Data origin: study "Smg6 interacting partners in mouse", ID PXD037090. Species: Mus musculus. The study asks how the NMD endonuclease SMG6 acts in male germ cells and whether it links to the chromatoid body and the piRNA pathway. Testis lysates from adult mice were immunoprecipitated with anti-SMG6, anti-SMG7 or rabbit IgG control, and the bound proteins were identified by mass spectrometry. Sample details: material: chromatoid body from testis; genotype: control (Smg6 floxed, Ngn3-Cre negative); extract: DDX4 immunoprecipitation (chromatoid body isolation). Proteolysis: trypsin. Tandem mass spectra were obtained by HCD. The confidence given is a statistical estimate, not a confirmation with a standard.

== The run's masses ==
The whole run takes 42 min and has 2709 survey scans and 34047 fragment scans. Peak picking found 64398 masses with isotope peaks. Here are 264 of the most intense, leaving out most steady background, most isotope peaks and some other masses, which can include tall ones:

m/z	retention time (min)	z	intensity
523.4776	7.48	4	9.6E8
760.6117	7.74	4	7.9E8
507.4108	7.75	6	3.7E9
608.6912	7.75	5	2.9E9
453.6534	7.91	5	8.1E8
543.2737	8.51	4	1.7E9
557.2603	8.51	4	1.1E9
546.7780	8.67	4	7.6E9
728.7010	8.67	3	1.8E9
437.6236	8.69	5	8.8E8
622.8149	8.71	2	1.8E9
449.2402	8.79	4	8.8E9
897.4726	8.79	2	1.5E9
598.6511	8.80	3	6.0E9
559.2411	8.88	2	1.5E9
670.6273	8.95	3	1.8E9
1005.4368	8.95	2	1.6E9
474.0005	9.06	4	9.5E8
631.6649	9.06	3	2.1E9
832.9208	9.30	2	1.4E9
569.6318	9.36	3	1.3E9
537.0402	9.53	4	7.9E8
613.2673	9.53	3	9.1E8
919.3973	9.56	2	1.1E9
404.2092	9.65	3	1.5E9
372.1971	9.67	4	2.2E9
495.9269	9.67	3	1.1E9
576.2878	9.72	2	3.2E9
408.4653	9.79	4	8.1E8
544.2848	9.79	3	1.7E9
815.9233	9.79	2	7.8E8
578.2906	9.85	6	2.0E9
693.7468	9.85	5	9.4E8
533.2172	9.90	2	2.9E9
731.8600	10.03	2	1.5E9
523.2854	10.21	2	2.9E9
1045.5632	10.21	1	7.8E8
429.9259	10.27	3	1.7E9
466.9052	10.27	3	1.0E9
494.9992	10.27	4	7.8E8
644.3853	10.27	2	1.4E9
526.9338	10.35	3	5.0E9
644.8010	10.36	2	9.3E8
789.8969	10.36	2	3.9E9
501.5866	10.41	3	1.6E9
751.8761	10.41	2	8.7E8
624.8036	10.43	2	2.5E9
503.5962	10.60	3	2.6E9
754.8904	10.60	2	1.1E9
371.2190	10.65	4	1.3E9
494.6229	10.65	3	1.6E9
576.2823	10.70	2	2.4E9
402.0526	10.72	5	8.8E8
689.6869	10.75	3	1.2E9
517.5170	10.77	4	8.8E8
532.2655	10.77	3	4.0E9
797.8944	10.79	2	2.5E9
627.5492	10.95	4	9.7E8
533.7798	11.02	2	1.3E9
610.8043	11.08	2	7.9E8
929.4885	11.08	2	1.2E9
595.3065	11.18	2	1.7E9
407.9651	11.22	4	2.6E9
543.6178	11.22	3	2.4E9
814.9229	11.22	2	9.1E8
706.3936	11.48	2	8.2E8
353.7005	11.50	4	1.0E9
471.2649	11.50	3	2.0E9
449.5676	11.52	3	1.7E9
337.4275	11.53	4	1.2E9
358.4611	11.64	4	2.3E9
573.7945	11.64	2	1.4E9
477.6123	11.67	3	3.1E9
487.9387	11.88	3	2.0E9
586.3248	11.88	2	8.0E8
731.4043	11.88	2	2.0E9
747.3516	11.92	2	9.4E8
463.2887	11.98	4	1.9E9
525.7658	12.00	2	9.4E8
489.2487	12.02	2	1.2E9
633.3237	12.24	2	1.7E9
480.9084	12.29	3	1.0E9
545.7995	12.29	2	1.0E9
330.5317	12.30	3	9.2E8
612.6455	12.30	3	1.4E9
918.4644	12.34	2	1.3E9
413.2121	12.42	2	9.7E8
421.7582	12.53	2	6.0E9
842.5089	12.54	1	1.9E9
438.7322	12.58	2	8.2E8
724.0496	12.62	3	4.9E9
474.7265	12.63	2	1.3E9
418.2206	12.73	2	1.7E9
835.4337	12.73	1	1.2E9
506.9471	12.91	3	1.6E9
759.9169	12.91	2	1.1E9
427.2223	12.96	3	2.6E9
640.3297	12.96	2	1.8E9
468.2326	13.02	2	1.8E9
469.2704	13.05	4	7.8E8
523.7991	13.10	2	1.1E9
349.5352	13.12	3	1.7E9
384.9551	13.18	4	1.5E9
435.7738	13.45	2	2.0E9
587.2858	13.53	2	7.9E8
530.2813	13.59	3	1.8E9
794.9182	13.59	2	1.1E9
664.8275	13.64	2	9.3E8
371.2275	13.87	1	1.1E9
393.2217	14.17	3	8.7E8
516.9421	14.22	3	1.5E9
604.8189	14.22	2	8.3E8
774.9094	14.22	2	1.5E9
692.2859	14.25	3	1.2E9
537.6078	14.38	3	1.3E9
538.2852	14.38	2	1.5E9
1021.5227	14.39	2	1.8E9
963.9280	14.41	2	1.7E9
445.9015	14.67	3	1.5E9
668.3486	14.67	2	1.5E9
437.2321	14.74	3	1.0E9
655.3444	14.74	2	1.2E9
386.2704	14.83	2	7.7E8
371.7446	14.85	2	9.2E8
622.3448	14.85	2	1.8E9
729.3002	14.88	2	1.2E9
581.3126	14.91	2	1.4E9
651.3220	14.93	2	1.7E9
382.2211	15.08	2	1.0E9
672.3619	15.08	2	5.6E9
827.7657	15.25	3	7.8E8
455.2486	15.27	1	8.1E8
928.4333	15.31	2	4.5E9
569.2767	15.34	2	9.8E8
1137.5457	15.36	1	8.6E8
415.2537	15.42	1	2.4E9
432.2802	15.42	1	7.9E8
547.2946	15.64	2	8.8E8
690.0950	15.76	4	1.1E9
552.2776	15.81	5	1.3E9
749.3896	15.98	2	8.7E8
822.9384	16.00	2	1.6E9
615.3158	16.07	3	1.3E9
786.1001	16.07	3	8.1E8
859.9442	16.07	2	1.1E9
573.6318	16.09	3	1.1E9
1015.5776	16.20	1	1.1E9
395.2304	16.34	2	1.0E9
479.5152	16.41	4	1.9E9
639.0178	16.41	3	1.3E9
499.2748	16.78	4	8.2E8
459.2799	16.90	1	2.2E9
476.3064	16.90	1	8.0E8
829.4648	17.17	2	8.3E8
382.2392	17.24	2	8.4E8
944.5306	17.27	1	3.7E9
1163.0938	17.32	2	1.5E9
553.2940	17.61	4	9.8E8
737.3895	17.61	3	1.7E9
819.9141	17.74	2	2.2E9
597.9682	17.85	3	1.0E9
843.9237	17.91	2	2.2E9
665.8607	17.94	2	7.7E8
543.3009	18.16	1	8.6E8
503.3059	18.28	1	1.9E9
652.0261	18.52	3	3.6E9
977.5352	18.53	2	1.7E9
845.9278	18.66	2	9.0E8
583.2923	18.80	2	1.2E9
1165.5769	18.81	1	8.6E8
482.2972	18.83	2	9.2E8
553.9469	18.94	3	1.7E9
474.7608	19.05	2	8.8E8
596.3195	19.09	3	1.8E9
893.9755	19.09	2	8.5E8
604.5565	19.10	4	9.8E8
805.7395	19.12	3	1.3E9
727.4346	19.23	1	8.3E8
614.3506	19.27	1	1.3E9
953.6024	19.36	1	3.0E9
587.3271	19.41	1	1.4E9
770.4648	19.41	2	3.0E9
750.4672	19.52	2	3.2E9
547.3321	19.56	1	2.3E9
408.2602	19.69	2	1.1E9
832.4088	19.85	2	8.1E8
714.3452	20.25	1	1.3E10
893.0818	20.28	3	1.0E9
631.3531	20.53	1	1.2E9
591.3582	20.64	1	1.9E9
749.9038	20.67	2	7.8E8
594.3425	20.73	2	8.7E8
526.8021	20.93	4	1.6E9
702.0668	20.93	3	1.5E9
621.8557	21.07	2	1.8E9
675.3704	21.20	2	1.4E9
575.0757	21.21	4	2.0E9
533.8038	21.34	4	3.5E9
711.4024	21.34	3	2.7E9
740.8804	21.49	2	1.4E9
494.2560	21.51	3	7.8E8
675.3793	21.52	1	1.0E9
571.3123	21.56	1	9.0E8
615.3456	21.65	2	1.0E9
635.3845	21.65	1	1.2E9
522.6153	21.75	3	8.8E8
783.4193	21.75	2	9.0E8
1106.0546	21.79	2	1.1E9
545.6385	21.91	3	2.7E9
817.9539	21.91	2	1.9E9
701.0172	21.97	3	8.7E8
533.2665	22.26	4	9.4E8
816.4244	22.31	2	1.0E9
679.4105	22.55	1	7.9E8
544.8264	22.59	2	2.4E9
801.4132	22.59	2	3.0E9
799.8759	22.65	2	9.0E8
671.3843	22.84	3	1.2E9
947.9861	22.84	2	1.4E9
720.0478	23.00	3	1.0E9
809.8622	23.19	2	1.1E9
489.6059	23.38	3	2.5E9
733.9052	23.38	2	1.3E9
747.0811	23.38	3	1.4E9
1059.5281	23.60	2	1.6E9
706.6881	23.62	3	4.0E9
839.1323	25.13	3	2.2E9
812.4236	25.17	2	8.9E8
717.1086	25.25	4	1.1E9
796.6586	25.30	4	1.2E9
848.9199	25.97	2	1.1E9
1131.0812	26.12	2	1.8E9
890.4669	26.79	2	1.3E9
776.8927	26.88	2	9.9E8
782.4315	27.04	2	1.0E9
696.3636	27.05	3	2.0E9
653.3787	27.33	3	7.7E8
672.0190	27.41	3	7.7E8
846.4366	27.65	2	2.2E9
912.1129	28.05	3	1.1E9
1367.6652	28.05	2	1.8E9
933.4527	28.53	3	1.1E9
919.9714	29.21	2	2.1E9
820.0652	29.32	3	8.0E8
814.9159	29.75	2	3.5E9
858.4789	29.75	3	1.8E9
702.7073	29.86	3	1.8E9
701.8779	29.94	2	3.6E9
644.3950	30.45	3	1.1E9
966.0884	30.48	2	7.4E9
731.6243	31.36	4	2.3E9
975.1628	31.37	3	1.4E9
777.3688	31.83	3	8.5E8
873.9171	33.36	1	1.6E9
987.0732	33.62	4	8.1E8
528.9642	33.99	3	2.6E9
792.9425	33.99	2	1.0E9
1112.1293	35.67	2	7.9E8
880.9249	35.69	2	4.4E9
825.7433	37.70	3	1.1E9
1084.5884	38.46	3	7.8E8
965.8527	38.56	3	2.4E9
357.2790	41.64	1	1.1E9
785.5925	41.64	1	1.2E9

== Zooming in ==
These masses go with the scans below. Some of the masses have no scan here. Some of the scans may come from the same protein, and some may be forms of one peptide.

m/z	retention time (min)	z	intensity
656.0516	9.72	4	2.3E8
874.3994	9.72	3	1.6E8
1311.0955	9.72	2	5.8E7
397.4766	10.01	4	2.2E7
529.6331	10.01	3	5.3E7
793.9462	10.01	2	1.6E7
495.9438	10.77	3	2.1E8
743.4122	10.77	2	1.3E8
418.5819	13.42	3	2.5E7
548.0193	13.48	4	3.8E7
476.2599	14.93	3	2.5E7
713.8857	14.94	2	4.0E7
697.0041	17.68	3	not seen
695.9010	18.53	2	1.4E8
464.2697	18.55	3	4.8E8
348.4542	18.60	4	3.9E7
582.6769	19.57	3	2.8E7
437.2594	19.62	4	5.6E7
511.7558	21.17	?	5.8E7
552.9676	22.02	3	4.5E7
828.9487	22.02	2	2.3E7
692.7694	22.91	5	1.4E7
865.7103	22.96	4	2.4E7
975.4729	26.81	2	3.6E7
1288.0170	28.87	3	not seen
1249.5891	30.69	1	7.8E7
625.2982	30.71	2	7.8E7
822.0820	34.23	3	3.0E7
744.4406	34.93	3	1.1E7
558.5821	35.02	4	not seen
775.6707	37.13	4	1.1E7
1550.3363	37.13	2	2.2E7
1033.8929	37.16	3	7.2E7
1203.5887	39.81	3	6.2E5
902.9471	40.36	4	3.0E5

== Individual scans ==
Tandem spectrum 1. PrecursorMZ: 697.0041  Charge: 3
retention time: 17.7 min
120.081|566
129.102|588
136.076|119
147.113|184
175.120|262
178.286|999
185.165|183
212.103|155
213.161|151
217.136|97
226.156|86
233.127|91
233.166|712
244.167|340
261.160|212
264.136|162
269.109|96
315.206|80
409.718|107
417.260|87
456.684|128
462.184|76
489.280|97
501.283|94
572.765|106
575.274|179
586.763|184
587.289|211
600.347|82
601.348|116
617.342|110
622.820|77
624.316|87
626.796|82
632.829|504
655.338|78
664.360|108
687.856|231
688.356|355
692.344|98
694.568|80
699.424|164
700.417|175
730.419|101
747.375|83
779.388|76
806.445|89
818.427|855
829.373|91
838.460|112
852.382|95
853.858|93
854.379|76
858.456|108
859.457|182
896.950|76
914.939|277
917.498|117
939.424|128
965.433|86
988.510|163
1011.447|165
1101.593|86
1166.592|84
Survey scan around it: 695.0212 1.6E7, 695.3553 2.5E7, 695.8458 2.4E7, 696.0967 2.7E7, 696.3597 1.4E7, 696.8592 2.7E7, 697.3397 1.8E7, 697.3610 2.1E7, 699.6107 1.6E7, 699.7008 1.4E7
Best match: FIGNEC[Carbamidomethyl]KGEHVPGFC[Carbamidomethyl]LPK (0.90)
Protein: Stalled ribosome sensor GCN1 (Gcn1, E9PVA8)
Assigned peaks: 120.081 [Imm-F] | 129.102 [y1-H2O] | 147.113 [y1] | 226.156 [y2-H2O] | 233.166 [a2] | 244.167 [y2] | 261.160 [b2] | 409.718 [y7 2+] | 462.184 [internal-PGFC[Carbamidomethyl]] | 586.763 [b10 2+] | 664.360 [y5] | 818.427 [y7] | 914.939 [y16 2+] | 917.498 [y8] | 1166.592 [y10-NH3]

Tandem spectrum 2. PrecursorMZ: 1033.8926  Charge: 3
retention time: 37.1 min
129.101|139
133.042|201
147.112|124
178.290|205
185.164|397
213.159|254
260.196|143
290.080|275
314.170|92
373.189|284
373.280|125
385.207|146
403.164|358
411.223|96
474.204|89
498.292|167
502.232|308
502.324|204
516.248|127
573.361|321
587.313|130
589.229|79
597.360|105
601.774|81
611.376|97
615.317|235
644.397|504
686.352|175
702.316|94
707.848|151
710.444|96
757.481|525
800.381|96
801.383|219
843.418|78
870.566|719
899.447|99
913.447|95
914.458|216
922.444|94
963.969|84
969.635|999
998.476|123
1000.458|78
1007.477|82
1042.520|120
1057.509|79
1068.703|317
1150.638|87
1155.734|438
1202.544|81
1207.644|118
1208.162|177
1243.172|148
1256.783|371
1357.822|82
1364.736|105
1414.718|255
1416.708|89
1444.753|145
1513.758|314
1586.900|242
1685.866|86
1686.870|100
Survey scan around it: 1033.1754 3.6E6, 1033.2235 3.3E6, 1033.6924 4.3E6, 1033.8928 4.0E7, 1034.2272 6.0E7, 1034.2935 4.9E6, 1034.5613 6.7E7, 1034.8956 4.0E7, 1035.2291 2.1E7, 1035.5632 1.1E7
Best match: VLC[Carbamidomethyl]ELADLQDKEVGDGTTSVVIIAAELLK (0.99)
Protein: T-complex protein 1 subunit alpha (Tcp1, P11983)
Assigned peaks: 129.101 [y1-H2O] | 133.042 [Imm-C(cam)] | 147.112 [y1] | 185.164 [a2] | 213.159 [b2] | 260.196 [y2] | 290.080 [internal-C[Carbamidomethyl]E] | 314.170 [internal-ELA] | 373.189 [b3] | 373.280 [y3] | 385.207 [internal-IAAE] | 403.164 [internal-LC[Carbamidomethyl]E] | 474.204 [internal-C[Carbamidomethyl]ELA] | 502.232 [b4] | 502.324 [y4] | 516.248 [internal-LC[Carbamidomethyl]EL] | 573.361 [y5] | 615.317 [b5] | 644.397 [y6] | 686.352 [b6] | 707.848 [b12 2+] | 757.481 [y7] | 801.383 [b7] | 870.566 [y8] | 914.458 [b8] | 922.444 [b17 2+] | 963.969 [b18-H2O 2+] | 969.635 [y9] | 1007.477 [b19-H2O 2+] | 1042.520 [b9] | 1057.509 [b20-NH3 2+] | 1068.703 [y10] | 1155.734 [y11] | 1207.644 [y23 2+] | 1243.172 [y24 2+] | 1256.783 [y12] | 1357.822 [y13] | 1513.758 [b13] | 1586.900 [y16]

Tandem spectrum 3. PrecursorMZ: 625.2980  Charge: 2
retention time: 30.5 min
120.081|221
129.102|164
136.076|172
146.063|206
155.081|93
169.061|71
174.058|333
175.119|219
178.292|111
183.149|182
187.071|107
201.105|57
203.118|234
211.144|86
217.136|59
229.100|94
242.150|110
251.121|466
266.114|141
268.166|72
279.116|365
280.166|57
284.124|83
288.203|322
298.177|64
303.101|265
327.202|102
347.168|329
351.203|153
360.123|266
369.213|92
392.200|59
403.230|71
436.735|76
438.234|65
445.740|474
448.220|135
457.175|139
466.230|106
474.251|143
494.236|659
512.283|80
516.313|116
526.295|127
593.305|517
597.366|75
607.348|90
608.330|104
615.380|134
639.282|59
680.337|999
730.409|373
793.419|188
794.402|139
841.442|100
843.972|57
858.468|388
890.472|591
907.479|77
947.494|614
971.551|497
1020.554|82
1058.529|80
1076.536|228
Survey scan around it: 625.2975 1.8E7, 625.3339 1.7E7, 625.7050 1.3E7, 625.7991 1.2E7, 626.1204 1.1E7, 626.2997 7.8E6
Best match: [Acetyl]-MEGPLSVFGDR (0.99)
Protein: T-complex protein 1 subunit alpha (Tcp1, P11983)
Assigned peaks: 120.081 [Imm-F] | 146.063 [a1] | 155.081 [internal-GP] | 169.061 [internal-EG-H2O] | 174.058 [b1] | 175.119 [y1] | 183.149 [internal-PL-CO] | 187.071 [internal-EG] | 211.144 [internal-PL] | 266.114 [internal-EGP-H2O] | 268.166 [internal-GPL] | 280.166 [internal-PLS-H2O] | 284.124 [internal-EGP] | 298.177 [internal-PLS] | 303.101 [b2] | 347.168 [y3] | 360.123 [b3] | 436.735 [y8-H2O 2+] | 445.740 [y8 2+] | 457.175 [b4] | 474.251 [y9 2+] | 494.236 [y4] | 593.305 [y5] | 639.282 [b6-H2O] | 680.337 [y6] | 793.419 [y7] | 890.472 [y8] | 947.494 [y9] | 1058.529 [y10-H2O] | 1076.536 [y10]

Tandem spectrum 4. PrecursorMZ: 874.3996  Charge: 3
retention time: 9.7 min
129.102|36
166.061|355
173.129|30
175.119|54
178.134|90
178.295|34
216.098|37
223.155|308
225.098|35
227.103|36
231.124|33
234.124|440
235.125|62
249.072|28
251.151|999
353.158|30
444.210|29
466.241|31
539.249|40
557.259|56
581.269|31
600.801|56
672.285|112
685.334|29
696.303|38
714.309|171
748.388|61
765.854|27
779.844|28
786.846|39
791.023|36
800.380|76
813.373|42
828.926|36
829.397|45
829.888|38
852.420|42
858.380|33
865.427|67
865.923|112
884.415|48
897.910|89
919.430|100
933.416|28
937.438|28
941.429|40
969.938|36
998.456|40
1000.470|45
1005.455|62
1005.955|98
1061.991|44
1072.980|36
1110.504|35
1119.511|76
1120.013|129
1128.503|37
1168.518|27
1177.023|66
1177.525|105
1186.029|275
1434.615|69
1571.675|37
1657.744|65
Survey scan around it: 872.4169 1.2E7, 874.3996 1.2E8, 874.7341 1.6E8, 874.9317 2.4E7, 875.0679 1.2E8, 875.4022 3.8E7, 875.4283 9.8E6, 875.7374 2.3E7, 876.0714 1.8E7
Best match: LHPESKDDKHGSYENAVHSGALDD (0.90)
Protein: T-complex protein 1 subunit alpha (Tcp1, P11983)
Assigned peaks: 216.098 [internal-SGA] | 223.155 [a2] | 225.098 [internal-HS] | 227.103 [internal-PE] | 249.072 [y2] | 251.151 [b2] | 353.158 [internal-HSGA] | 557.259 [internal-PESKD] | 672.285 [internal-PESKDD] | 714.309 [y7] | 791.023 [y22 3+] | 813.373 [y8] | 884.415 [y9] | 998.456 [y10] | 1072.980 [y20 2+] | 1128.503 [y21-H2O 2+] | 1177.023 [y22-H2O 2+] | 1177.525 [y22-NH3 2+] | 1186.029 [y22 2+] | 1434.615 [y14] | 1571.675 [y15]

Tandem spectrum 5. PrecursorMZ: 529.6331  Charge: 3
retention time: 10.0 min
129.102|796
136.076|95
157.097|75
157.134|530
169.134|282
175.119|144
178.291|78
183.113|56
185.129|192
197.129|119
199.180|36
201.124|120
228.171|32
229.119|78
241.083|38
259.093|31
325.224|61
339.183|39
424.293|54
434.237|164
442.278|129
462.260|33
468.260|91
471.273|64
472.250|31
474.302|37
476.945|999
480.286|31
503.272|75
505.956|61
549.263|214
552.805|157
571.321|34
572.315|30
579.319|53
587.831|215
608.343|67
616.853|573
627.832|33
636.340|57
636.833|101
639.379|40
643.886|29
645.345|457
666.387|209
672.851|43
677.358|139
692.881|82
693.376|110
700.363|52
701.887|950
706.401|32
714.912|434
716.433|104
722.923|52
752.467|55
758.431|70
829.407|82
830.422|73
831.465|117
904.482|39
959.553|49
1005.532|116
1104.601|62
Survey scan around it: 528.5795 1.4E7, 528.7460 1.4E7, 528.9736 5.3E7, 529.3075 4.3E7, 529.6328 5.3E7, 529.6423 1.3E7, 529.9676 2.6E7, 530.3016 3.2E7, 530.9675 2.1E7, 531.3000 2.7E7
Best match: ALLDNTKDKNTVVR (0.99)
Protein: Stalled ribosome sensor GCN1 (Gcn1, E9PVA8)
Assigned peaks: 157.134 [a2] | 175.119 [y1] | 185.129 [b2] | 468.260 [y12 3+] | 474.302 [y4] | 480.286 [y8 2+] | 505.956 [y13 3+] | 571.321 [y5-NH3] | 579.319 [y10-NH3 2+] | 587.831 [y10 2+] | 636.340 [y11-H2O 2+] | 636.833 [y11-NH3 2+] | 645.345 [y11 2+] | 692.881 [y12-H2O 2+] | 693.376 [y12-NH3 2+] | 701.887 [y12 2+] | 758.431 [y13 2+] | 831.465 [y7]
Probable second peptide in the scan: GVPVKVTNIKDGTTR [z=3] - 157.097 [b2] | 434.237 [y4] | 549.263 [y5] | 677.358 [y6] | 904.482 [y8] | 1005.532 [y9] | 1104.601 [y10]

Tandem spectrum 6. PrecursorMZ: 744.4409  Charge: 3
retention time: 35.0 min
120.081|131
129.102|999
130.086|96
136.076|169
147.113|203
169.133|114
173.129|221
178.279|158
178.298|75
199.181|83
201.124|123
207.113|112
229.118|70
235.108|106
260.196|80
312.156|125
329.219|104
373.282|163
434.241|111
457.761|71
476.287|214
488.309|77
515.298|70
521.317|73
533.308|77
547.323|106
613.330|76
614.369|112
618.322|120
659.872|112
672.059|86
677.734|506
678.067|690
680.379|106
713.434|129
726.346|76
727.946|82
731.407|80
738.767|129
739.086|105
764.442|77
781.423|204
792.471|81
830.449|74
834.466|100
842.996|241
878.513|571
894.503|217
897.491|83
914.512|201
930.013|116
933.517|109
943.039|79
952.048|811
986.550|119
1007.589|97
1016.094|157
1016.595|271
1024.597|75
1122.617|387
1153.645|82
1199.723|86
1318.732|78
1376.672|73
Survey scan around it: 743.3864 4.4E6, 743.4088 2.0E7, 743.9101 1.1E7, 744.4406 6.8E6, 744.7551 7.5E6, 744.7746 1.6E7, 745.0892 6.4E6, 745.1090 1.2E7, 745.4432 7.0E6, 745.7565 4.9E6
Best match: SLKFATEAAITILRIDDLIK (0.99)
Protein: T-complex protein 1 subunit alpha (Tcp1, P11983)
Assigned peaks: 120.081 [Imm-F] | 129.102 [y1-H2O] | 130.086 [y1-NH3] | 147.113 [y1] | 173.129 [a2] | 201.124 [b2] | 260.196 [y2] | 329.219 [b3] | 373.282 [y3] | 476.287 [b4] | 488.309 [y4] | 547.323 [b5] | 677.734 [y18 3+] | 678.067 [y18 3+ 13C] | 727.946 [y13 2+] | 738.767 [prec-NH3 3+] | 792.471 [y14 2+] | 842.996 [y15 2+] | 878.513 [y16 2+] | 930.013 [b17 2+] | 943.039 [y17-H2O 2+] | 952.048 [y17 2+] | 986.550 [b18 2+] | 1007.589 [y18-NH3 2+] | 1016.094 [y18 2+] | 1016.595 [y18 2+ 13C] | 1199.723 [y10]
Probable second peptide in the scan: C[Carbamidomethyl]KIIVVSNPVDILTFVTWK [z=3] - 434.241 [y3] | 515.298 [b4] | 533.308 [y4] | 614.369 [b5] | 680.379 [y5] | 713.434 [b6] | 781.423 [y6] | 894.503 [y7] | 914.512 [b8] | 1122.617 [y9] | 1318.732 [y11]

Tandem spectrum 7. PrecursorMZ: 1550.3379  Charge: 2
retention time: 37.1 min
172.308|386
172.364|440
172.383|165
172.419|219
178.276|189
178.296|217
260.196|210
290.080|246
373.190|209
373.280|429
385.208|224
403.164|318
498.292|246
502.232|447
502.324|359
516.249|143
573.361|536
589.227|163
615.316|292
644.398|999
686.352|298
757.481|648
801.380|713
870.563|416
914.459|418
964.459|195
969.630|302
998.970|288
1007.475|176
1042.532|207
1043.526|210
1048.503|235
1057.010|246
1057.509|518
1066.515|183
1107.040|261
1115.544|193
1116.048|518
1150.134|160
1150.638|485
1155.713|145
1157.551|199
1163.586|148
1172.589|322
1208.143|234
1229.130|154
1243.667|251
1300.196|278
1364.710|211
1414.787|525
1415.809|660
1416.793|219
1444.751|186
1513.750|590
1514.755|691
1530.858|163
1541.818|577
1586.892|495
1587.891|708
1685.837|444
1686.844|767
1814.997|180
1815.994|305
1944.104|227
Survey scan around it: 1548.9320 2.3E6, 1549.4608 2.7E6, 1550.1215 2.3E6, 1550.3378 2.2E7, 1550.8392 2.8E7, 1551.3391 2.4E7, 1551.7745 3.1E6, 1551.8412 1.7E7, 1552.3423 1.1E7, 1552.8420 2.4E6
Same neutral mass as scan 2, at another charge and at about the same time. Recurring here: that scan's y3, y4, y5, y6, y7, y8, y9 and y16.
Best match: VLC[Carbamidomethyl]ELADLQDKEVGDGTTSVVIIAAELLK (0.90)
Protein: T-complex protein 1 subunit alpha (Tcp1, P11983)
Assigned peaks: 260.196 [y2] | 290.080 [internal-C[Carbamidomethyl]E] | 373.190 [b3] | 373.280 [y3] | 385.208 [internal-IAAE] | 403.164 [internal-LC[Carbamidomethyl]E] | 502.232 [b4] | 502.324 [y4] | 516.249 [internal-LC[Carbamidomethyl]EL] | 573.361 [y5] | 615.316 [b5] | 644.398 [y6] | 686.352 [b6] | 757.481 [y7] | 801.380 [b7] | 870.563 [y8] | 914.459 [b8] | 964.459 [b18-NH3 2+] | 969.630 [y9] | 1007.475 [b19-H2O 2+] | 1042.532 [b9] | 1043.526 [b9 13C] | 1057.010 [b20-H2O 2+] | 1057.509 [b20-NH3 2+] | 1107.040 [b21-NH3 2+] | 1115.544 [b21 2+] | 1150.134 [y22 2+] | 1157.551 [b10] | 1163.586 [b22-NH3 2+] | 1513.750 [b13] | 1514.755 [b13 13C] | 1541.818 [prec-NH3 2+] | 1586.892 [y16] | 1587.891 [y16 13C] | 1814.997 [y18] | 1815.994 [y18 13C]

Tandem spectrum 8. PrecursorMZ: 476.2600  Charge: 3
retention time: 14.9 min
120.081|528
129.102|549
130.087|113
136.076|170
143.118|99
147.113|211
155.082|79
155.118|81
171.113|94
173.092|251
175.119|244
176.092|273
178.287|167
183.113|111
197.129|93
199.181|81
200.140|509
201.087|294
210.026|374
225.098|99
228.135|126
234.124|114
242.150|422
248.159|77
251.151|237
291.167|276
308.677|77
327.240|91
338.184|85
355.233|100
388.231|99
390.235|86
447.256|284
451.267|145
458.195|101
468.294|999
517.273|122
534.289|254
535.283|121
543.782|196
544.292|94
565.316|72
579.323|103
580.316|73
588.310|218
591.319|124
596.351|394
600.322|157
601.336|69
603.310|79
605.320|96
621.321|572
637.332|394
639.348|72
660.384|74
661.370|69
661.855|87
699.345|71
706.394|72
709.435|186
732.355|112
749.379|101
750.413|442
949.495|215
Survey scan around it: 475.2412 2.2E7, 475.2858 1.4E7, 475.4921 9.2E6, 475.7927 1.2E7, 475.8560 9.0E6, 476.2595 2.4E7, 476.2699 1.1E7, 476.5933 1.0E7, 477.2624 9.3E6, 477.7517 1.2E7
Best match: NLLHSLQSSGVGSK (0.99)
Protein: Stalled ribosome sensor GCN1 (Gcn1, E9PVA8)
Assigned peaks: 129.102 [y1-H2O] | 130.087 [y1-NH3] | 147.113 [y1] | 200.140 [a2] | 228.135 [b2] | 291.167 [y3] | 338.184 [internal-LHS] | 390.235 [y4] | 447.256 [y5] | 451.267 [internal-LLHS] | 534.289 [y6] | 543.782 [y11 2+] | 588.310 [b12-H2O 2+] | 591.319 [y12-H2O 2+] | 600.322 [y12 2+] | 603.310 [y7-H2O] | 621.321 [y7] | 660.384 [b6-H2O] | 661.370 [b6-NH3] | 732.355 [y8-NH3] | 749.379 [y8] | 949.495 [y10]
Probable second peptide in the scan: AGLLQPPVR [z=2] - 175.119 [y1] | 242.150 [b3] | 355.233 [b4] | 468.294 [y4] | 596.351 [y5] | 709.435 [y6]

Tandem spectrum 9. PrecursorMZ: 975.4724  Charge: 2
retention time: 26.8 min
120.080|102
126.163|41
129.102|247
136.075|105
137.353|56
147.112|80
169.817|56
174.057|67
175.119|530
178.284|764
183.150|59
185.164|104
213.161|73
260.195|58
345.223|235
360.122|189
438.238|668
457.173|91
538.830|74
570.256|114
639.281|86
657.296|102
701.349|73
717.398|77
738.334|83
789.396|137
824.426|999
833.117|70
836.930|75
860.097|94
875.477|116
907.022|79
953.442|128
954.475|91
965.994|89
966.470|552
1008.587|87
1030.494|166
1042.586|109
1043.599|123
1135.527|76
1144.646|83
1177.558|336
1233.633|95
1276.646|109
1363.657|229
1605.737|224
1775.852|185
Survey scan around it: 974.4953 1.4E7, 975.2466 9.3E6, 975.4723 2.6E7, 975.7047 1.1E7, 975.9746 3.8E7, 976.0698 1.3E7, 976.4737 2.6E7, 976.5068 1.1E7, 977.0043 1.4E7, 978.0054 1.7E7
Against scan 3, this peptide measures about 700.35 Da heavier. The peaks in common include that scan's b1, b3, b4 and y1. Shifted by that mass, divided by the ion's charge: that scan's y9 2+ to 824.426 (y16 2+ here).
Best match: [Acetyl]-MEGPLSVFGDRSTGEAVR (0.99)
Protein: T-complex protein 1 subunit alpha (Tcp1, P11983)
Assigned peaks: 120.080 [Imm-F] | 174.057 [b1] | 175.119 [y1] | 345.223 [y3] | 360.122 [b3] | 457.173 [b4] | 570.256 [b5] | 639.281 [b6-H2O] | 657.296 [b6] | 701.349 [y7-H2O] | 824.426 [y16 2+] | 875.477 [y8] | 966.470 [prec-H2O 2+] | 1030.494 [y10-NH3] | 1177.558 [y11-NH3] | 1276.646 [y12-NH3] | 1363.657 [y13-NH3] | 1605.737 [b15] | 1775.852 [b17]

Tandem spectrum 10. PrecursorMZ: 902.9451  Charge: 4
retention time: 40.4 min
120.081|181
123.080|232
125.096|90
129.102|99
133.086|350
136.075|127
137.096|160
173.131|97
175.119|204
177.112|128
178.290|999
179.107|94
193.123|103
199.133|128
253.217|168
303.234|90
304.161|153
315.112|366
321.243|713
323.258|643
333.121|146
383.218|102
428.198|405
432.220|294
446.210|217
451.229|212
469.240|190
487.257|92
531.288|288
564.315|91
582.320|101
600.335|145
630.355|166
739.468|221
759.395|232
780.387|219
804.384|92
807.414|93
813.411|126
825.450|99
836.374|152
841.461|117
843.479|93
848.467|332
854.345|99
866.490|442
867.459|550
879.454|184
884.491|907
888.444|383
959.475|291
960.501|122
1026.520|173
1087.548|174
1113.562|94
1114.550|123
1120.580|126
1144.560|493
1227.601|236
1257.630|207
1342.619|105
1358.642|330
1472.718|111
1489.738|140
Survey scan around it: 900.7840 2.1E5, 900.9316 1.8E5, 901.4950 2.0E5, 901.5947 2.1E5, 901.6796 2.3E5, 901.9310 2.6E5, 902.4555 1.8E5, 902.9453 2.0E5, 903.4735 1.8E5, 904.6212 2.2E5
Best match: ASGASILSTLANLEGEETFEVTMLGQAEEVVQER (0.90)
Protein: T-complex protein 1 subunit alpha (Tcp1, P11983)
Assigned peaks: 120.081 [Imm-F] | 175.119 [y1] | 304.161 [y2] | 432.220 [y3] | 469.240 [b6-H2O] | 487.257 [b6] | 531.288 [y4] | 582.320 [b7-H2O] | 600.335 [b7] | 630.355 [y5] | 759.395 [y6] | 888.444 [y7] | 959.475 [y8] | 1087.548 [y9] | 1144.560 [y10] | 1257.630 [y11] | 1472.718 [y13-NH3] | 1489.738 [y13]

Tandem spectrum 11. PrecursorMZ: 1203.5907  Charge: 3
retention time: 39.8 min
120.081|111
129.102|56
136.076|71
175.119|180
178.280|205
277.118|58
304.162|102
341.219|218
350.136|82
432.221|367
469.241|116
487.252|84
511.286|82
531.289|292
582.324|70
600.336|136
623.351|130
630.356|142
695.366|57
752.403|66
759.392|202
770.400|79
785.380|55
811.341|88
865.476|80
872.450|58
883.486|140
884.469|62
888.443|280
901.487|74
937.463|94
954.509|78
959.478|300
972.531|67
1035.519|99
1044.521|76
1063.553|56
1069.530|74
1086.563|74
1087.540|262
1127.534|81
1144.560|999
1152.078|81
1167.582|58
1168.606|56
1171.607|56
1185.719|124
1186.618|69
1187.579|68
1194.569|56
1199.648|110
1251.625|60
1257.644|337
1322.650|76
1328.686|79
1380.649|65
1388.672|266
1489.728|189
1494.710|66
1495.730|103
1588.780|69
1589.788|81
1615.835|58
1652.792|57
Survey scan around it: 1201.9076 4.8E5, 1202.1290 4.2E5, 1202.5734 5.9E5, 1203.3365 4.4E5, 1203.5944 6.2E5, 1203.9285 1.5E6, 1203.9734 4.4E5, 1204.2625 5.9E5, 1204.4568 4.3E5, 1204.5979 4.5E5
Same neutral mass as scan 10, at another charge. The peaks in common include scan 10's y5, y6, y7, y8, y9, y10, y11 and y13.
Best match: ASGASILSTLANLEGEETFEVTMLGQAEEVVQER (0.99)
Protein: T-complex protein 1 subunit alpha (Tcp1, P11983)
Assigned peaks: 120.081 [Imm-F] | 175.119 [y1] | 277.118 [internal-FE] | 304.162 [y2] | 432.221 [y3] | 469.241 [b6-H2O] | 487.252 [b6] | 531.289 [y4] | 582.324 [b7-H2O] | 600.336 [b7] | 630.356 [y5] | 759.392 [y6] | 770.400 [b9-H2O] | 883.486 [b10-H2O] | 888.443 [y7] | 901.487 [b10] | 954.509 [b11-H2O] | 959.478 [y8] | 972.531 [b11] | 1069.530 [y9-H2O] | 1086.563 [b12] | 1087.540 [y9] | 1127.534 [y10-NH3] | 1144.560 [y10] | 1199.648 [b13] | 1257.644 [y11] | 1328.686 [b14] | 1388.672 [y12] | 1489.728 [y13] | 1588.780 [y14] | 1589.788 [y14 13C] | 1652.792 [y30-H2O 2+]

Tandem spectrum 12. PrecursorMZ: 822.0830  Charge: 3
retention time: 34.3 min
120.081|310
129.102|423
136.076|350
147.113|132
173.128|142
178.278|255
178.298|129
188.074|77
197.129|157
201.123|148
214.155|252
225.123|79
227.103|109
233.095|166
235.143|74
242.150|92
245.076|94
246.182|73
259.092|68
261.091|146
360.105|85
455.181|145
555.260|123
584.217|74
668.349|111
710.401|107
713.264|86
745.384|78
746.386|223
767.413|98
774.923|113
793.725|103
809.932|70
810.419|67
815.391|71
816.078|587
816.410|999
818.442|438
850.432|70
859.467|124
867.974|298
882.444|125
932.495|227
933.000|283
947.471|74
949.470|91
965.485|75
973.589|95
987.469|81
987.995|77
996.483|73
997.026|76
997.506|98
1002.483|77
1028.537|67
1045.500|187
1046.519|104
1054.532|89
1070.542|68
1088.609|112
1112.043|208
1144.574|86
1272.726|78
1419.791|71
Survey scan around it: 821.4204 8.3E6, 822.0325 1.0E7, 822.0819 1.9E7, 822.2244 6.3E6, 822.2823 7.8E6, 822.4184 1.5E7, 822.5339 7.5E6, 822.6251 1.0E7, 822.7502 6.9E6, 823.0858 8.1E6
Best match: QLDDEEVSEFALDGLKQVMAVK (0.99)
Protein: Stalled ribosome sensor GCN1 (Gcn1, E9PVA8)
Assigned peaks: 120.081 [Imm-F] | 129.102 [y1-H2O] | 147.113 [y1] | 214.155 [a2] | 225.123 [b2-NH3] | 242.150 [b2] | 245.076 [internal-DE] | 246.182 [y2] | 259.092 [internal-EE] | 360.105 [internal-DDE] | 455.181 [b4-NH3] | 584.217 [b5-NH3] | 710.401 [y13 2+] | 713.264 [b6-NH3] | 774.923 [y14 2+] | 809.932 [y15-NH3 2+] | 816.078 [prec-H2O 3+] | 816.410 [prec-NH3 3+] | 818.442 [y15 2+] | 859.467 [y16-NH3 2+] | 867.974 [y16 2+] | 932.495 [y17 2+] | 933.000 [y17 2+ 13C] | 973.589 [y9] | 997.026 [y18 2+] | 1054.532 [y19 2+] | 1088.609 [y10] | 1112.043 [y20 2+] | 1272.726 [y12] | 1419.791 [y13]

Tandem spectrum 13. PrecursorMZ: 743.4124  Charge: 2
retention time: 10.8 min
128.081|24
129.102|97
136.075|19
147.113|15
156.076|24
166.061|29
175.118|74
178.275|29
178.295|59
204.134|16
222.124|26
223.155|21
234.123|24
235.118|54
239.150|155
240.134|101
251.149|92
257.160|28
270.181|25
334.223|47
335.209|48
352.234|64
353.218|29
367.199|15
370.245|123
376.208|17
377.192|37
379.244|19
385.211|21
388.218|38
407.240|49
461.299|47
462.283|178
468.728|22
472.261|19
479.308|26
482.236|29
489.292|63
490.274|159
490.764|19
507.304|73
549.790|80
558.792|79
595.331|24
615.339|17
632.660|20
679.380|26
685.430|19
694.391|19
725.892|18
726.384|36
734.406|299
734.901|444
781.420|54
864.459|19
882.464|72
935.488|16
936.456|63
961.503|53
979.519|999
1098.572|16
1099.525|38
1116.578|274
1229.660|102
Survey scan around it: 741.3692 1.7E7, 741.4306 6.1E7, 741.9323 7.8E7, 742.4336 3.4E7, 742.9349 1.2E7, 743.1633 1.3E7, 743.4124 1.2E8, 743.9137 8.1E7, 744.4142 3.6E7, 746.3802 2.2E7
Best match: QKIHPTSVISGYR (0.99)
Protein: T-complex protein 1 subunit alpha (Tcp1, P11983)
Assigned peaks: 136.075 [Imm-Y] | 175.118 [y1] | 223.155 [internal-IH-CO] | 235.118 [internal-HP] | 239.150 [b2-H2O] | 240.134 [b2-NH3] | 251.149 [internal-IH] | 257.160 [b2] | 352.234 [b3-H2O] | 353.218 [b3-NH3] | 370.245 [b3] | 377.192 [y3-H2O] | 379.244 [internal-KIH] | 479.308 [a4] | 482.236 [y4] | 489.292 [b4-H2O] | 490.274 [b4-NH3] | 507.304 [b4] | 549.790 [y10-H2O 2+] | 558.792 [y10 2+] | 615.339 [y11 2+] | 679.380 [y12 2+] | 694.391 [y6] | 734.406 [prec-H2O 2+] | 734.901 [prec-NH3 2+] | 781.420 [y7] | 864.459 [y8-H2O] | 882.464 [y8] | 961.503 [y9-H2O] | 979.519 [y9] | 1098.572 [y10-H2O] | 1116.578 [y10] | 1229.660 [y11]

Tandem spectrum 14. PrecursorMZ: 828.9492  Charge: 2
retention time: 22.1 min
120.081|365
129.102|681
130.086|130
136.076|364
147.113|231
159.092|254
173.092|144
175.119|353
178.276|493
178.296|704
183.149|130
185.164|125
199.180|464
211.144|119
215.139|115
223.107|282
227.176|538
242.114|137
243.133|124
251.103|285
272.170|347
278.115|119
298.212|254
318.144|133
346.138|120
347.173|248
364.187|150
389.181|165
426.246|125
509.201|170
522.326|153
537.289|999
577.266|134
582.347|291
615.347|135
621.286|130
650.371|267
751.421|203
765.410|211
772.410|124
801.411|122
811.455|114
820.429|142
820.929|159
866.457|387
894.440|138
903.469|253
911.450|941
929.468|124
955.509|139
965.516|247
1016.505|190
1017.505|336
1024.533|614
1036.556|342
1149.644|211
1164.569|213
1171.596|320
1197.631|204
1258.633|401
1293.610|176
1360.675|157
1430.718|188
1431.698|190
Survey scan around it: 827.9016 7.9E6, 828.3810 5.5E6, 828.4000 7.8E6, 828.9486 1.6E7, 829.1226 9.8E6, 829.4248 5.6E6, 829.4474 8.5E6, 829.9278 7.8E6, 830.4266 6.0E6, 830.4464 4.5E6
Best match: ILATSFIC[Carbamidomethyl]TLPAGHR (0.99)
Protein: Methionine--tRNA ligase, cytoplasmic (Mars1, Q68FL6)
Assigned peaks: 120.081 [Imm-F] | 175.119 [y1] | 199.180 [a2] | 227.176 [b2] | 298.212 [b3] | 537.289 [y5] | 615.347 [b6-H2O] | 650.371 [y6] | 751.421 [y7] | 772.410 [y14 2+] | 820.429 [prec-NH3 2+] | 820.929 [prec-NH3 2+ 13C] | 911.450 [y8] | 1024.533 [y9] | 1171.596 [y10] | 1258.633 [y11] | 1430.718 [y13]

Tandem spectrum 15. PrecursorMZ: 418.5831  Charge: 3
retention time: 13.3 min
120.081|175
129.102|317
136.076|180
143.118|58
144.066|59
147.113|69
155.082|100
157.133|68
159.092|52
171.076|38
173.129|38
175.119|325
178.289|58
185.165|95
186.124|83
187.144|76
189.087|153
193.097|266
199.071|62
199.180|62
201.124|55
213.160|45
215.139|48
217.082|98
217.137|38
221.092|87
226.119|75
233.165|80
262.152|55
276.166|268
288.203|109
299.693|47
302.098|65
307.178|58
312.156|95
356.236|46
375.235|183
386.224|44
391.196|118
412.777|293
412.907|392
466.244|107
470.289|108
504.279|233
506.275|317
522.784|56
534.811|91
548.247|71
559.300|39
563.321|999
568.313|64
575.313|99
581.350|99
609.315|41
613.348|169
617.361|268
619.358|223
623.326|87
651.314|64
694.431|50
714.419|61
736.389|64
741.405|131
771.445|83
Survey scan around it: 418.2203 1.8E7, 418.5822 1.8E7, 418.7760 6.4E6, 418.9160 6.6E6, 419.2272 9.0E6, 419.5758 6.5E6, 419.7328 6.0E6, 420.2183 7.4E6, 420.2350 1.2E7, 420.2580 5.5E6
Best match: KGEDILGPLRR (0.99)
Protein: Methionine--tRNA ligase, cytoplasmic (Mars1, Q68FL6)
Assigned peaks: 175.119 [y1] | 186.124 [b2] | 299.693 [y5 2+] | 302.098 [internal-GED] | 356.236 [y6 2+] | 412.777 [y7 2+] | 412.907 [prec-NH3 3+] | 470.289 [y8 2+] | 534.811 [y9 2+] | 563.321 [y10 2+] | 581.350 [y5-NH3] | 694.431 [y6-NH3]

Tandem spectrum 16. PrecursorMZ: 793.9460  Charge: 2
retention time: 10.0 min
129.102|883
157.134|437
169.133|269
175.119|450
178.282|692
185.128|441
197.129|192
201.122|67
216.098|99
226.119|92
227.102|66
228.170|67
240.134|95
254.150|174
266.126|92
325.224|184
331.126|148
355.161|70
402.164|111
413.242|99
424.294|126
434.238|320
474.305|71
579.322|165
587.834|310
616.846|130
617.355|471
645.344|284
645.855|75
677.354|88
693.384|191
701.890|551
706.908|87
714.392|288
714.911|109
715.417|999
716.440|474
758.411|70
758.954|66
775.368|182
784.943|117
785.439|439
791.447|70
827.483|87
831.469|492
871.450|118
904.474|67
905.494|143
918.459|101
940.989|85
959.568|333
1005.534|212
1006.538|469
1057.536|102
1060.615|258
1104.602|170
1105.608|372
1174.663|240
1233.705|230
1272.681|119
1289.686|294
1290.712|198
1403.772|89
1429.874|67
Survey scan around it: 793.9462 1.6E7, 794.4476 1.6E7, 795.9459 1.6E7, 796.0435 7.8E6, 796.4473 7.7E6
The same neutral mass as scan 5, in a different charge state and at about the same time. Shared peaks include that scan's b2, y1, y4, y7, y10 2+, y11 2+ and y12 2+.
Best match: ALLDNTKDKNTVVR (0.99)
Protein: Stalled ribosome sensor GCN1 (Gcn1, E9PVA8)
Assigned peaks: 157.134 [a2] | 175.119 [y1] | 185.128 [b2] | 331.126 [internal-DNT] | 413.242 [b4] | 474.305 [y4] | 579.322 [y10-NH3 2+] | 587.834 [y10 2+] | 645.344 [y11 2+] | 693.384 [y12-NH3 2+] | 701.890 [y12 2+] | 716.440 [y6] | 784.943 [prec-H2O 2+] | 785.439 [prec-NH3 2+] | 831.469 [y7] | 871.450 [b8] | 959.568 [y8] | 1060.615 [y9] | 1174.663 [y10] | 1289.686 [y11]

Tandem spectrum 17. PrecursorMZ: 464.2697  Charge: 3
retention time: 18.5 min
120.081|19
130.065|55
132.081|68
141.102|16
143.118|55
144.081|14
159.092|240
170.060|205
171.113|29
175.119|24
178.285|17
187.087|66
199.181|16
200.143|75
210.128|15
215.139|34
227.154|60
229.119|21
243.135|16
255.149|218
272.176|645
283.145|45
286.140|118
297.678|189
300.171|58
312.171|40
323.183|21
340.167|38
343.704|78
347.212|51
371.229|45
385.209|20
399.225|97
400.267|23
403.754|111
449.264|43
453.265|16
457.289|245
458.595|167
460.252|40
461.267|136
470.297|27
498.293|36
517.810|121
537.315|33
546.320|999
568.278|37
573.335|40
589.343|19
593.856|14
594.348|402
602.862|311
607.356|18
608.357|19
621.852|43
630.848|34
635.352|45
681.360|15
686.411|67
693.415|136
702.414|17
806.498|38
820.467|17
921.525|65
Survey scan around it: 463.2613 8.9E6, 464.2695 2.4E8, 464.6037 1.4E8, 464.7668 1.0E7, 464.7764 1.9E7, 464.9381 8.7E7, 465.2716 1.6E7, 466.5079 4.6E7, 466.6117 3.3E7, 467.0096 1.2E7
Best match: WIGLDLVHGKPR (0.99)
Protein: T-complex protein 1 subunit alpha (Tcp1, P11983)
Assigned peaks: 143.118 [internal-IG-CO] | 159.092 [Imm-W] | 171.113 [internal-IG] | 175.119 [y1] | 229.119 [internal-LD] | 272.176 [y2] | 286.140 [internal-GLD] | 297.678 [y5 2+] | 300.171 [b2] | 323.183 [internal-HGK] | 347.212 [y6 2+] | 399.225 [internal-IGLD] | 400.267 [y3] | 403.754 [y7 2+] | 457.289 [y4] | 458.595 [prec-NH3 3+] | 461.267 [y8 2+] | 517.810 [y9 2+] | 537.315 [y10-H2O 2+] | 546.320 [y10 2+] | 593.856 [y11-H2O 2+] | 594.348 [y5] | 602.862 [y11 2+] | 693.415 [y6] | 806.498 [y7] | 921.525 [y8]

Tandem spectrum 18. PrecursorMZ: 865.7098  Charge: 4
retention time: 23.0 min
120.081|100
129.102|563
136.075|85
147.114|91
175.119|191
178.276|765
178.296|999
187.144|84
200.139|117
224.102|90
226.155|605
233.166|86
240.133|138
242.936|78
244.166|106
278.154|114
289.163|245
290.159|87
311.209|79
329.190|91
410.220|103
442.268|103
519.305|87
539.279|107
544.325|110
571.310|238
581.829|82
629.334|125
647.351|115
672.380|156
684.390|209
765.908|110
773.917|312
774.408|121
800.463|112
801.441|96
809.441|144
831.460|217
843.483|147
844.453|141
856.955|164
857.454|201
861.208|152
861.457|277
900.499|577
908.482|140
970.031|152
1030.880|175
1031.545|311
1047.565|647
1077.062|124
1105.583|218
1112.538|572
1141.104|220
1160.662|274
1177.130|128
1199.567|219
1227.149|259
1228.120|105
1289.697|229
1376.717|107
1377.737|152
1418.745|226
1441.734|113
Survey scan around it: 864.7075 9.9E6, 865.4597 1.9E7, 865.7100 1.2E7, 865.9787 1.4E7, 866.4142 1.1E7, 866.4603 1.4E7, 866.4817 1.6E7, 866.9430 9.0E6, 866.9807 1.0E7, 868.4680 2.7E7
Best match: GSPKPAAVEAVTAAGSQHIQTLTDEVTKQGNVVR (0.90)
Protein: Methionine--tRNA ligase, cytoplasmic (Mars1, Q68FL6)
Assigned peaks: 175.119 [y1] | 224.102 [b3-H2O] | 240.133 [internal-PAA] | 410.220 [b9-H2O 2+] | 544.325 [y5] | 672.380 [y6] | 800.463 [y7] | 844.453 [y15 2+] | 861.208 [prec-H2O 4+] | 861.457 [prec-NH3 4+] | 908.482 [b10] | 1030.880 [y30 3+] | 1077.062 [y19 2+] | 1105.583 [y20 2+] | 1141.104 [y21 2+] | 1227.149 [y23 2+] | 1289.697 [b15-H2O] | 1376.717 [y26 2+]
Probable second peptide in the scan: IAKEEIFGPVQQIMK [z=2] - 147.114 [y1] | 278.154 [y2] | 442.268 [b4] | 571.310 [b5] | 647.351 [y5] | 684.390 [b6] | 831.460 [b7] | 900.499 [y8] | 1047.565 [y9] | 1418.745 [y12]

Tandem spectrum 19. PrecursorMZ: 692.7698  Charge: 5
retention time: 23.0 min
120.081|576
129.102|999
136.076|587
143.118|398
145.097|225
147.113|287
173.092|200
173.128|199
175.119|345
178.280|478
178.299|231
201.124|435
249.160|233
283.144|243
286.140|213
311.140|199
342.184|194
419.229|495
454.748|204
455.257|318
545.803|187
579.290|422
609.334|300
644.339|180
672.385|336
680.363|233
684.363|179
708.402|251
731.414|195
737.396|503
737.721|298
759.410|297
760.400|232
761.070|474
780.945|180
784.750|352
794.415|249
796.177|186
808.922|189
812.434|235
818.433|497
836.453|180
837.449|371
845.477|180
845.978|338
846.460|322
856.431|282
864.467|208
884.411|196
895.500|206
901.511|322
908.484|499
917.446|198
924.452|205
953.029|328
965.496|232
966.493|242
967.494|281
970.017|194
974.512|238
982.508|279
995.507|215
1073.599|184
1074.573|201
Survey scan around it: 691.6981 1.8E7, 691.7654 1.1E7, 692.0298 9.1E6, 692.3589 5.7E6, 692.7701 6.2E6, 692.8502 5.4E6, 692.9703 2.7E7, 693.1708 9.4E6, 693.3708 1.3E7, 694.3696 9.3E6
The same neutral mass as scan 18, at another charge and at about the same time. Recurring here: that scan's b10, y1 and y6.
Best match: GSPKPAAVEAVTAAGSQHIQTLTDEVTKQGNVVR (0.90)
Protein: Methionine--tRNA ligase, cytoplasmic (Mars1, Q68FL6)
Assigned peaks: 175.119 [y1] | 419.229 [b9 2+] | 454.748 [b10 2+] | 545.803 [b12-H2O 2+] | 609.334 [b7] | 672.385 [y6] | 708.402 [b8] | 737.396 [y20 3+] | 761.070 [y21 3+] | 784.750 [y22 3+] | 818.433 [y23 3+] | 837.449 [b9] | 901.511 [y8] | 908.484 [b10]

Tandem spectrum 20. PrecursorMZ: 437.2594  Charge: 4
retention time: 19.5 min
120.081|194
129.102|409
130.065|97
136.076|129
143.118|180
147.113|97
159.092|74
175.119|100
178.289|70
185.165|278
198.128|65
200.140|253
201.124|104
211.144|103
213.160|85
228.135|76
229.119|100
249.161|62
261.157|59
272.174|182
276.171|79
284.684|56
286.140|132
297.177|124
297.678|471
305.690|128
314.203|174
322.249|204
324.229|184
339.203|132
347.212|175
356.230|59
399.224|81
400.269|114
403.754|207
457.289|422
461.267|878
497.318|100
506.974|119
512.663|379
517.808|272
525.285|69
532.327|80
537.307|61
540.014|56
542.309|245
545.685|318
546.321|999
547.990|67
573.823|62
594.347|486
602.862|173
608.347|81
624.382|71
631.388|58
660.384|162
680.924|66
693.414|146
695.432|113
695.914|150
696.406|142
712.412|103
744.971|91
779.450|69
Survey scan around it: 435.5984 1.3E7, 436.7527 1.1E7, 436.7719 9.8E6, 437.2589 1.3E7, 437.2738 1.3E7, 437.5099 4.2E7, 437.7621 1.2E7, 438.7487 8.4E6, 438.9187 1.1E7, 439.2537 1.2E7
Compared with scan 17, this peptide measures about 355.22 Da heavier. Shared peaks include scan 17's y5 2+, y6, y6 2+, y7 2+, y8 2+, y9 2+, y10 2+ and y11 2+.
Best match: NLKWIGLDLVHGKPR (0.99)
Protein: T-complex protein 1 subunit alpha (Tcp1, P11983)
Assigned peaks: 159.092 [Imm-W] | 175.119 [y1] | 185.165 [internal-LV-CO] | 200.140 [a2] | 201.124 [internal-LD-CO] | 213.160 [internal-LV] | 228.135 [b2] | 229.119 [internal-LD] | 272.174 [y2] | 286.140 [internal-GLD] | 297.678 [y5 2+] | 339.203 [b3-NH3] | 347.212 [y6 2+] | 356.230 [b3] | 399.224 [internal-IGLD] | 400.269 [y3] | 403.754 [y7 2+] | 457.289 [y4] | 461.267 [y8 2+] | 506.974 [y13 3+] | 517.808 [y9 2+] | 525.285 [b4-NH3] | 542.309 [b4] | 546.321 [y10 2+] | 594.347 [y5] | 602.862 [y11 2+] | 693.414 [y6] | 712.412 [b6]

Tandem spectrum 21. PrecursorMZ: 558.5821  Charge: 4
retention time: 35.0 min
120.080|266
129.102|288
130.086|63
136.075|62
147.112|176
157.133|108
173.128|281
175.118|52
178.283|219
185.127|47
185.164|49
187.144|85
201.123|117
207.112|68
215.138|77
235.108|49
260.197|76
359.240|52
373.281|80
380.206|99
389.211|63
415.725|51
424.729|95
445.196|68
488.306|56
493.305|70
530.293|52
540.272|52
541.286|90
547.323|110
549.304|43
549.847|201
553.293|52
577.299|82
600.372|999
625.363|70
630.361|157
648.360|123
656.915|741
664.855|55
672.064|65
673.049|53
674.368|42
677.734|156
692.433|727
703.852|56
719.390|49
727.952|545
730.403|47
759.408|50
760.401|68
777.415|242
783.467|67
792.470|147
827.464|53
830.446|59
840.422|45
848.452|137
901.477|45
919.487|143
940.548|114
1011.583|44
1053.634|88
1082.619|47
The same neutral mass as scan 6, in a different charge state and at about the same time. Recurring here: scan 6's b5, y1, y2, y3, y4, y13 2+, y14 2+ and y18 3+.
Best match: SLKFATEAAITILRIDDLIK (0.99)
Protein: T-complex protein 1 subunit alpha (Tcp1, P11983)
Assigned peaks: 120.080 [Imm-F] | 129.102 [y1-H2O] | 130.086 [y1-NH3] | 147.112 [y1] | 157.133 [internal-AI-CO] | 173.128 [a2] | 185.127 [internal-AI] | 187.144 [y3 2+] | 201.123 [b2] | 215.138 [internal-IT] | 260.197 [y2] | 373.281 [y3] | 380.206 [b7-H2O 2+] | 389.211 [b7 2+] | 415.725 [b8-H2O 2+] | 424.729 [b8 2+] | 488.306 [y4] | 493.305 [y8 2+] | 530.293 [b5-NH3] | 547.323 [b5] | 549.847 [y9 2+] | 600.372 [y10 2+] | 630.361 [b6-H2O] | 656.915 [y11 2+] | 677.734 [y18 3+] | 692.433 [y12 2+] | 727.952 [y13 2+] | 759.408 [b7-H2O] | 777.415 [b7] | 783.467 [y14-H2O 2+] | 792.470 [y14 2+] | 830.446 [b8-H2O] | 848.452 [b8] | 901.477 [b9-H2O] | 919.487 [b9]

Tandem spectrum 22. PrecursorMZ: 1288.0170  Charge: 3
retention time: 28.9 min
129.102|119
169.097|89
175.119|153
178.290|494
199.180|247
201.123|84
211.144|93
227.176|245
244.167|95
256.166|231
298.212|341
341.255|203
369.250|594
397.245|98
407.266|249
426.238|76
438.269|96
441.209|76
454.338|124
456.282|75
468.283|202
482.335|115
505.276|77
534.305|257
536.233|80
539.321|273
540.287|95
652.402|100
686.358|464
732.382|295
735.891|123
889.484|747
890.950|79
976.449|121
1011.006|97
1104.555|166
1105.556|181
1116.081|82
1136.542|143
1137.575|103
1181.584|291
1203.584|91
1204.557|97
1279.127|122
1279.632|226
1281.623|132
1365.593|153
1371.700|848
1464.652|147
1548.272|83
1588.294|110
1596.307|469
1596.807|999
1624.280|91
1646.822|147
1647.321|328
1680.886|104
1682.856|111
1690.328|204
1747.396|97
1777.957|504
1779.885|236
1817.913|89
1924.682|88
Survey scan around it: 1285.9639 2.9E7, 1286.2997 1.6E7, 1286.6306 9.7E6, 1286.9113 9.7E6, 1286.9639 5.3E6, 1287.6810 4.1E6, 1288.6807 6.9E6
Best match: LIAALSTPSQQVQESVASC[Carbamidomethyl]LPPLVPAVKEDAGGMIQR as its M+1 isotope (0.80)
Protein: Stalled ribosome sensor GCN1 (Gcn1, E9PVA8), if the peptide is right
Assigned peaks: 169.097 [internal-PA] | 175.119 [y1] | 199.180 [a2] | 201.123 [internal-LS] | 211.144 [internal-LP] | 227.176 [b2] | 256.166 [internal-IAA] | 298.212 [b3] | 341.255 [a4] | 369.250 [b4] | 407.266 [internal-PPLV] | 441.209 [internal-PSQQ] | 454.338 [a5] | 482.335 [b5] | 652.402 [b7-H2O] | 686.358 [y13 2+] | 732.382 [y7] | 735.891 [y14 2+] | 889.484 [y17 2+] | 976.449 [y9] | 1104.555 [y10] | 1105.556 [y10 13C] | 1371.700 [y13] | 1596.307 [y30 2+] | 1596.807 [y30 2+ 13C] | 1646.822 [y31 2+] | 1647.321 [y31 2+ 13C] | 1680.886 [y16] | 1690.328 [y32 2+] | 1777.957 [y17] | 1817.913 [y35 2+]

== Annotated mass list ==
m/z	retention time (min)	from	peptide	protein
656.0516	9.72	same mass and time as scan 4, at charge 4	LHPESKDDKHGSYENAVHSGALDD	Tcp1
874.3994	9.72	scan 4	LHPESKDDKHGSYENAVHSGALDD	Tcp1
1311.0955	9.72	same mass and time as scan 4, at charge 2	LHPESKDDKHGSYENAVHSGALDD	Tcp1
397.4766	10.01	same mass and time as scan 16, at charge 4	ALLDNTKDKNTVVR	Gcn1
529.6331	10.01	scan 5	ALLDNTKDKNTVVR	Gcn1
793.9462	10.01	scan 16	ALLDNTKDKNTVVR	Gcn1
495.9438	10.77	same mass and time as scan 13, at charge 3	QKIHPTSVISGYR	Tcp1
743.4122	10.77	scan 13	QKIHPTSVISGYR	Tcp1
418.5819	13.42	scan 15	KGEDILGPLRR	Mars1
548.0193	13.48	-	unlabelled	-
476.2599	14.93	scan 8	NLLHSLQSSGVGSK	Gcn1
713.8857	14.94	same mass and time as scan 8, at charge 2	NLLHSLQSSGVGSK	Gcn1
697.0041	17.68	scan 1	FIGNEC[Carbamidomethyl]KGEHVPGFC[Carbamidomethyl]LPK	Gcn1
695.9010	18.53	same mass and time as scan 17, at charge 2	WIGLDLVHGKPR	Tcp1
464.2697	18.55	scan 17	WIGLDLVHGKPR	Tcp1
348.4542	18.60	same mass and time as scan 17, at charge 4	WIGLDLVHGKPR	Tcp1
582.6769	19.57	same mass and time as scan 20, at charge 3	NLKWIGLDLVHGKPR	Tcp1
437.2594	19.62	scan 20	NLKWIGLDLVHGKPR	Tcp1
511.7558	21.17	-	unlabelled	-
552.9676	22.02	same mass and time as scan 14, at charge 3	ILATSFIC[Carbamidomethyl]TLPAGHR	Mars1
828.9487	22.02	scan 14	ILATSFIC[Carbamidomethyl]TLPAGHR	Mars1
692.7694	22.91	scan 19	GSPKPAAVEAVTAAGSQHIQTLTDEVTKQGNVVR	Mars1
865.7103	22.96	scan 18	GSPKPAAVEAVTAAGSQHIQTLTDEVTKQGNVVR	Mars1
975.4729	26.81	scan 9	[Acetyl]-MEGPLSVFGDRSTGEAVR	Tcp1
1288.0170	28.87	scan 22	LIAALSTPSQQVQESVASC[Carbamidomethyl]LPPLVPAVKEDAGGMIQR as its M+1 isotope (uncertain)	Gcn1, if the peptide is right
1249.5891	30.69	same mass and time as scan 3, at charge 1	[Acetyl]-MEGPLSVFGDR	Tcp1
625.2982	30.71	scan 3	[Acetyl]-MEGPLSVFGDR	Tcp1
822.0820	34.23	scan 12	QLDDEEVSEFALDGLKQVMAVK	Gcn1
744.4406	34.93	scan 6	SLKFATEAAITILRIDDLIK	Tcp1
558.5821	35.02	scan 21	SLKFATEAAITILRIDDLIK	Tcp1
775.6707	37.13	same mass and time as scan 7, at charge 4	VLC[Carbamidomethyl]ELADLQDKEVGDGTTSVVIIAAELLK	Tcp1
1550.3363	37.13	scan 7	VLC[Carbamidomethyl]ELADLQDKEVGDGTTSVVIIAAELLK	Tcp1
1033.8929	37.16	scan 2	VLC[Carbamidomethyl]ELADLQDKEVGDGTTSVVIIAAELLK	Tcp1
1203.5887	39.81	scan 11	ASGASILSTLANLEGEETFEVTMLGQAEEVVQER	Tcp1
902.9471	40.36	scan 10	ASGASILSTLANLEGEETFEVTMLGQAEEVVQER	Tcp1

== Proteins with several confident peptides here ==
- Scans 1, 5, 8, 12 and 16: 4 peptides of Stalled ribosome sensor GCN1 (Gcn1, E9PVA8). These scans cover residues 88-101, 2051-2072, 2241-2258 and 2596-2609 of its 2671 residues. Scan 22 may belong here too.
- Scans 2, 3, 4, 6, 7, 9, 10, 11, 13, 17, 20 and 21: 9 peptides of T-complex protein 1 subunit alpha (Tcp1, P11983). These scans cover residues 1-18, 74-102, 110-122, 322-355, 482-496 and 513-556 of its 556 residues.
- Scans 14, 15, 18 and 19: 3 peptides of Methionine--tRNA ligase, cytoplasmic (Mars1, Q68FL6). These scans cover residues 109-119, 782-796 and 826-859 of its 902 residues.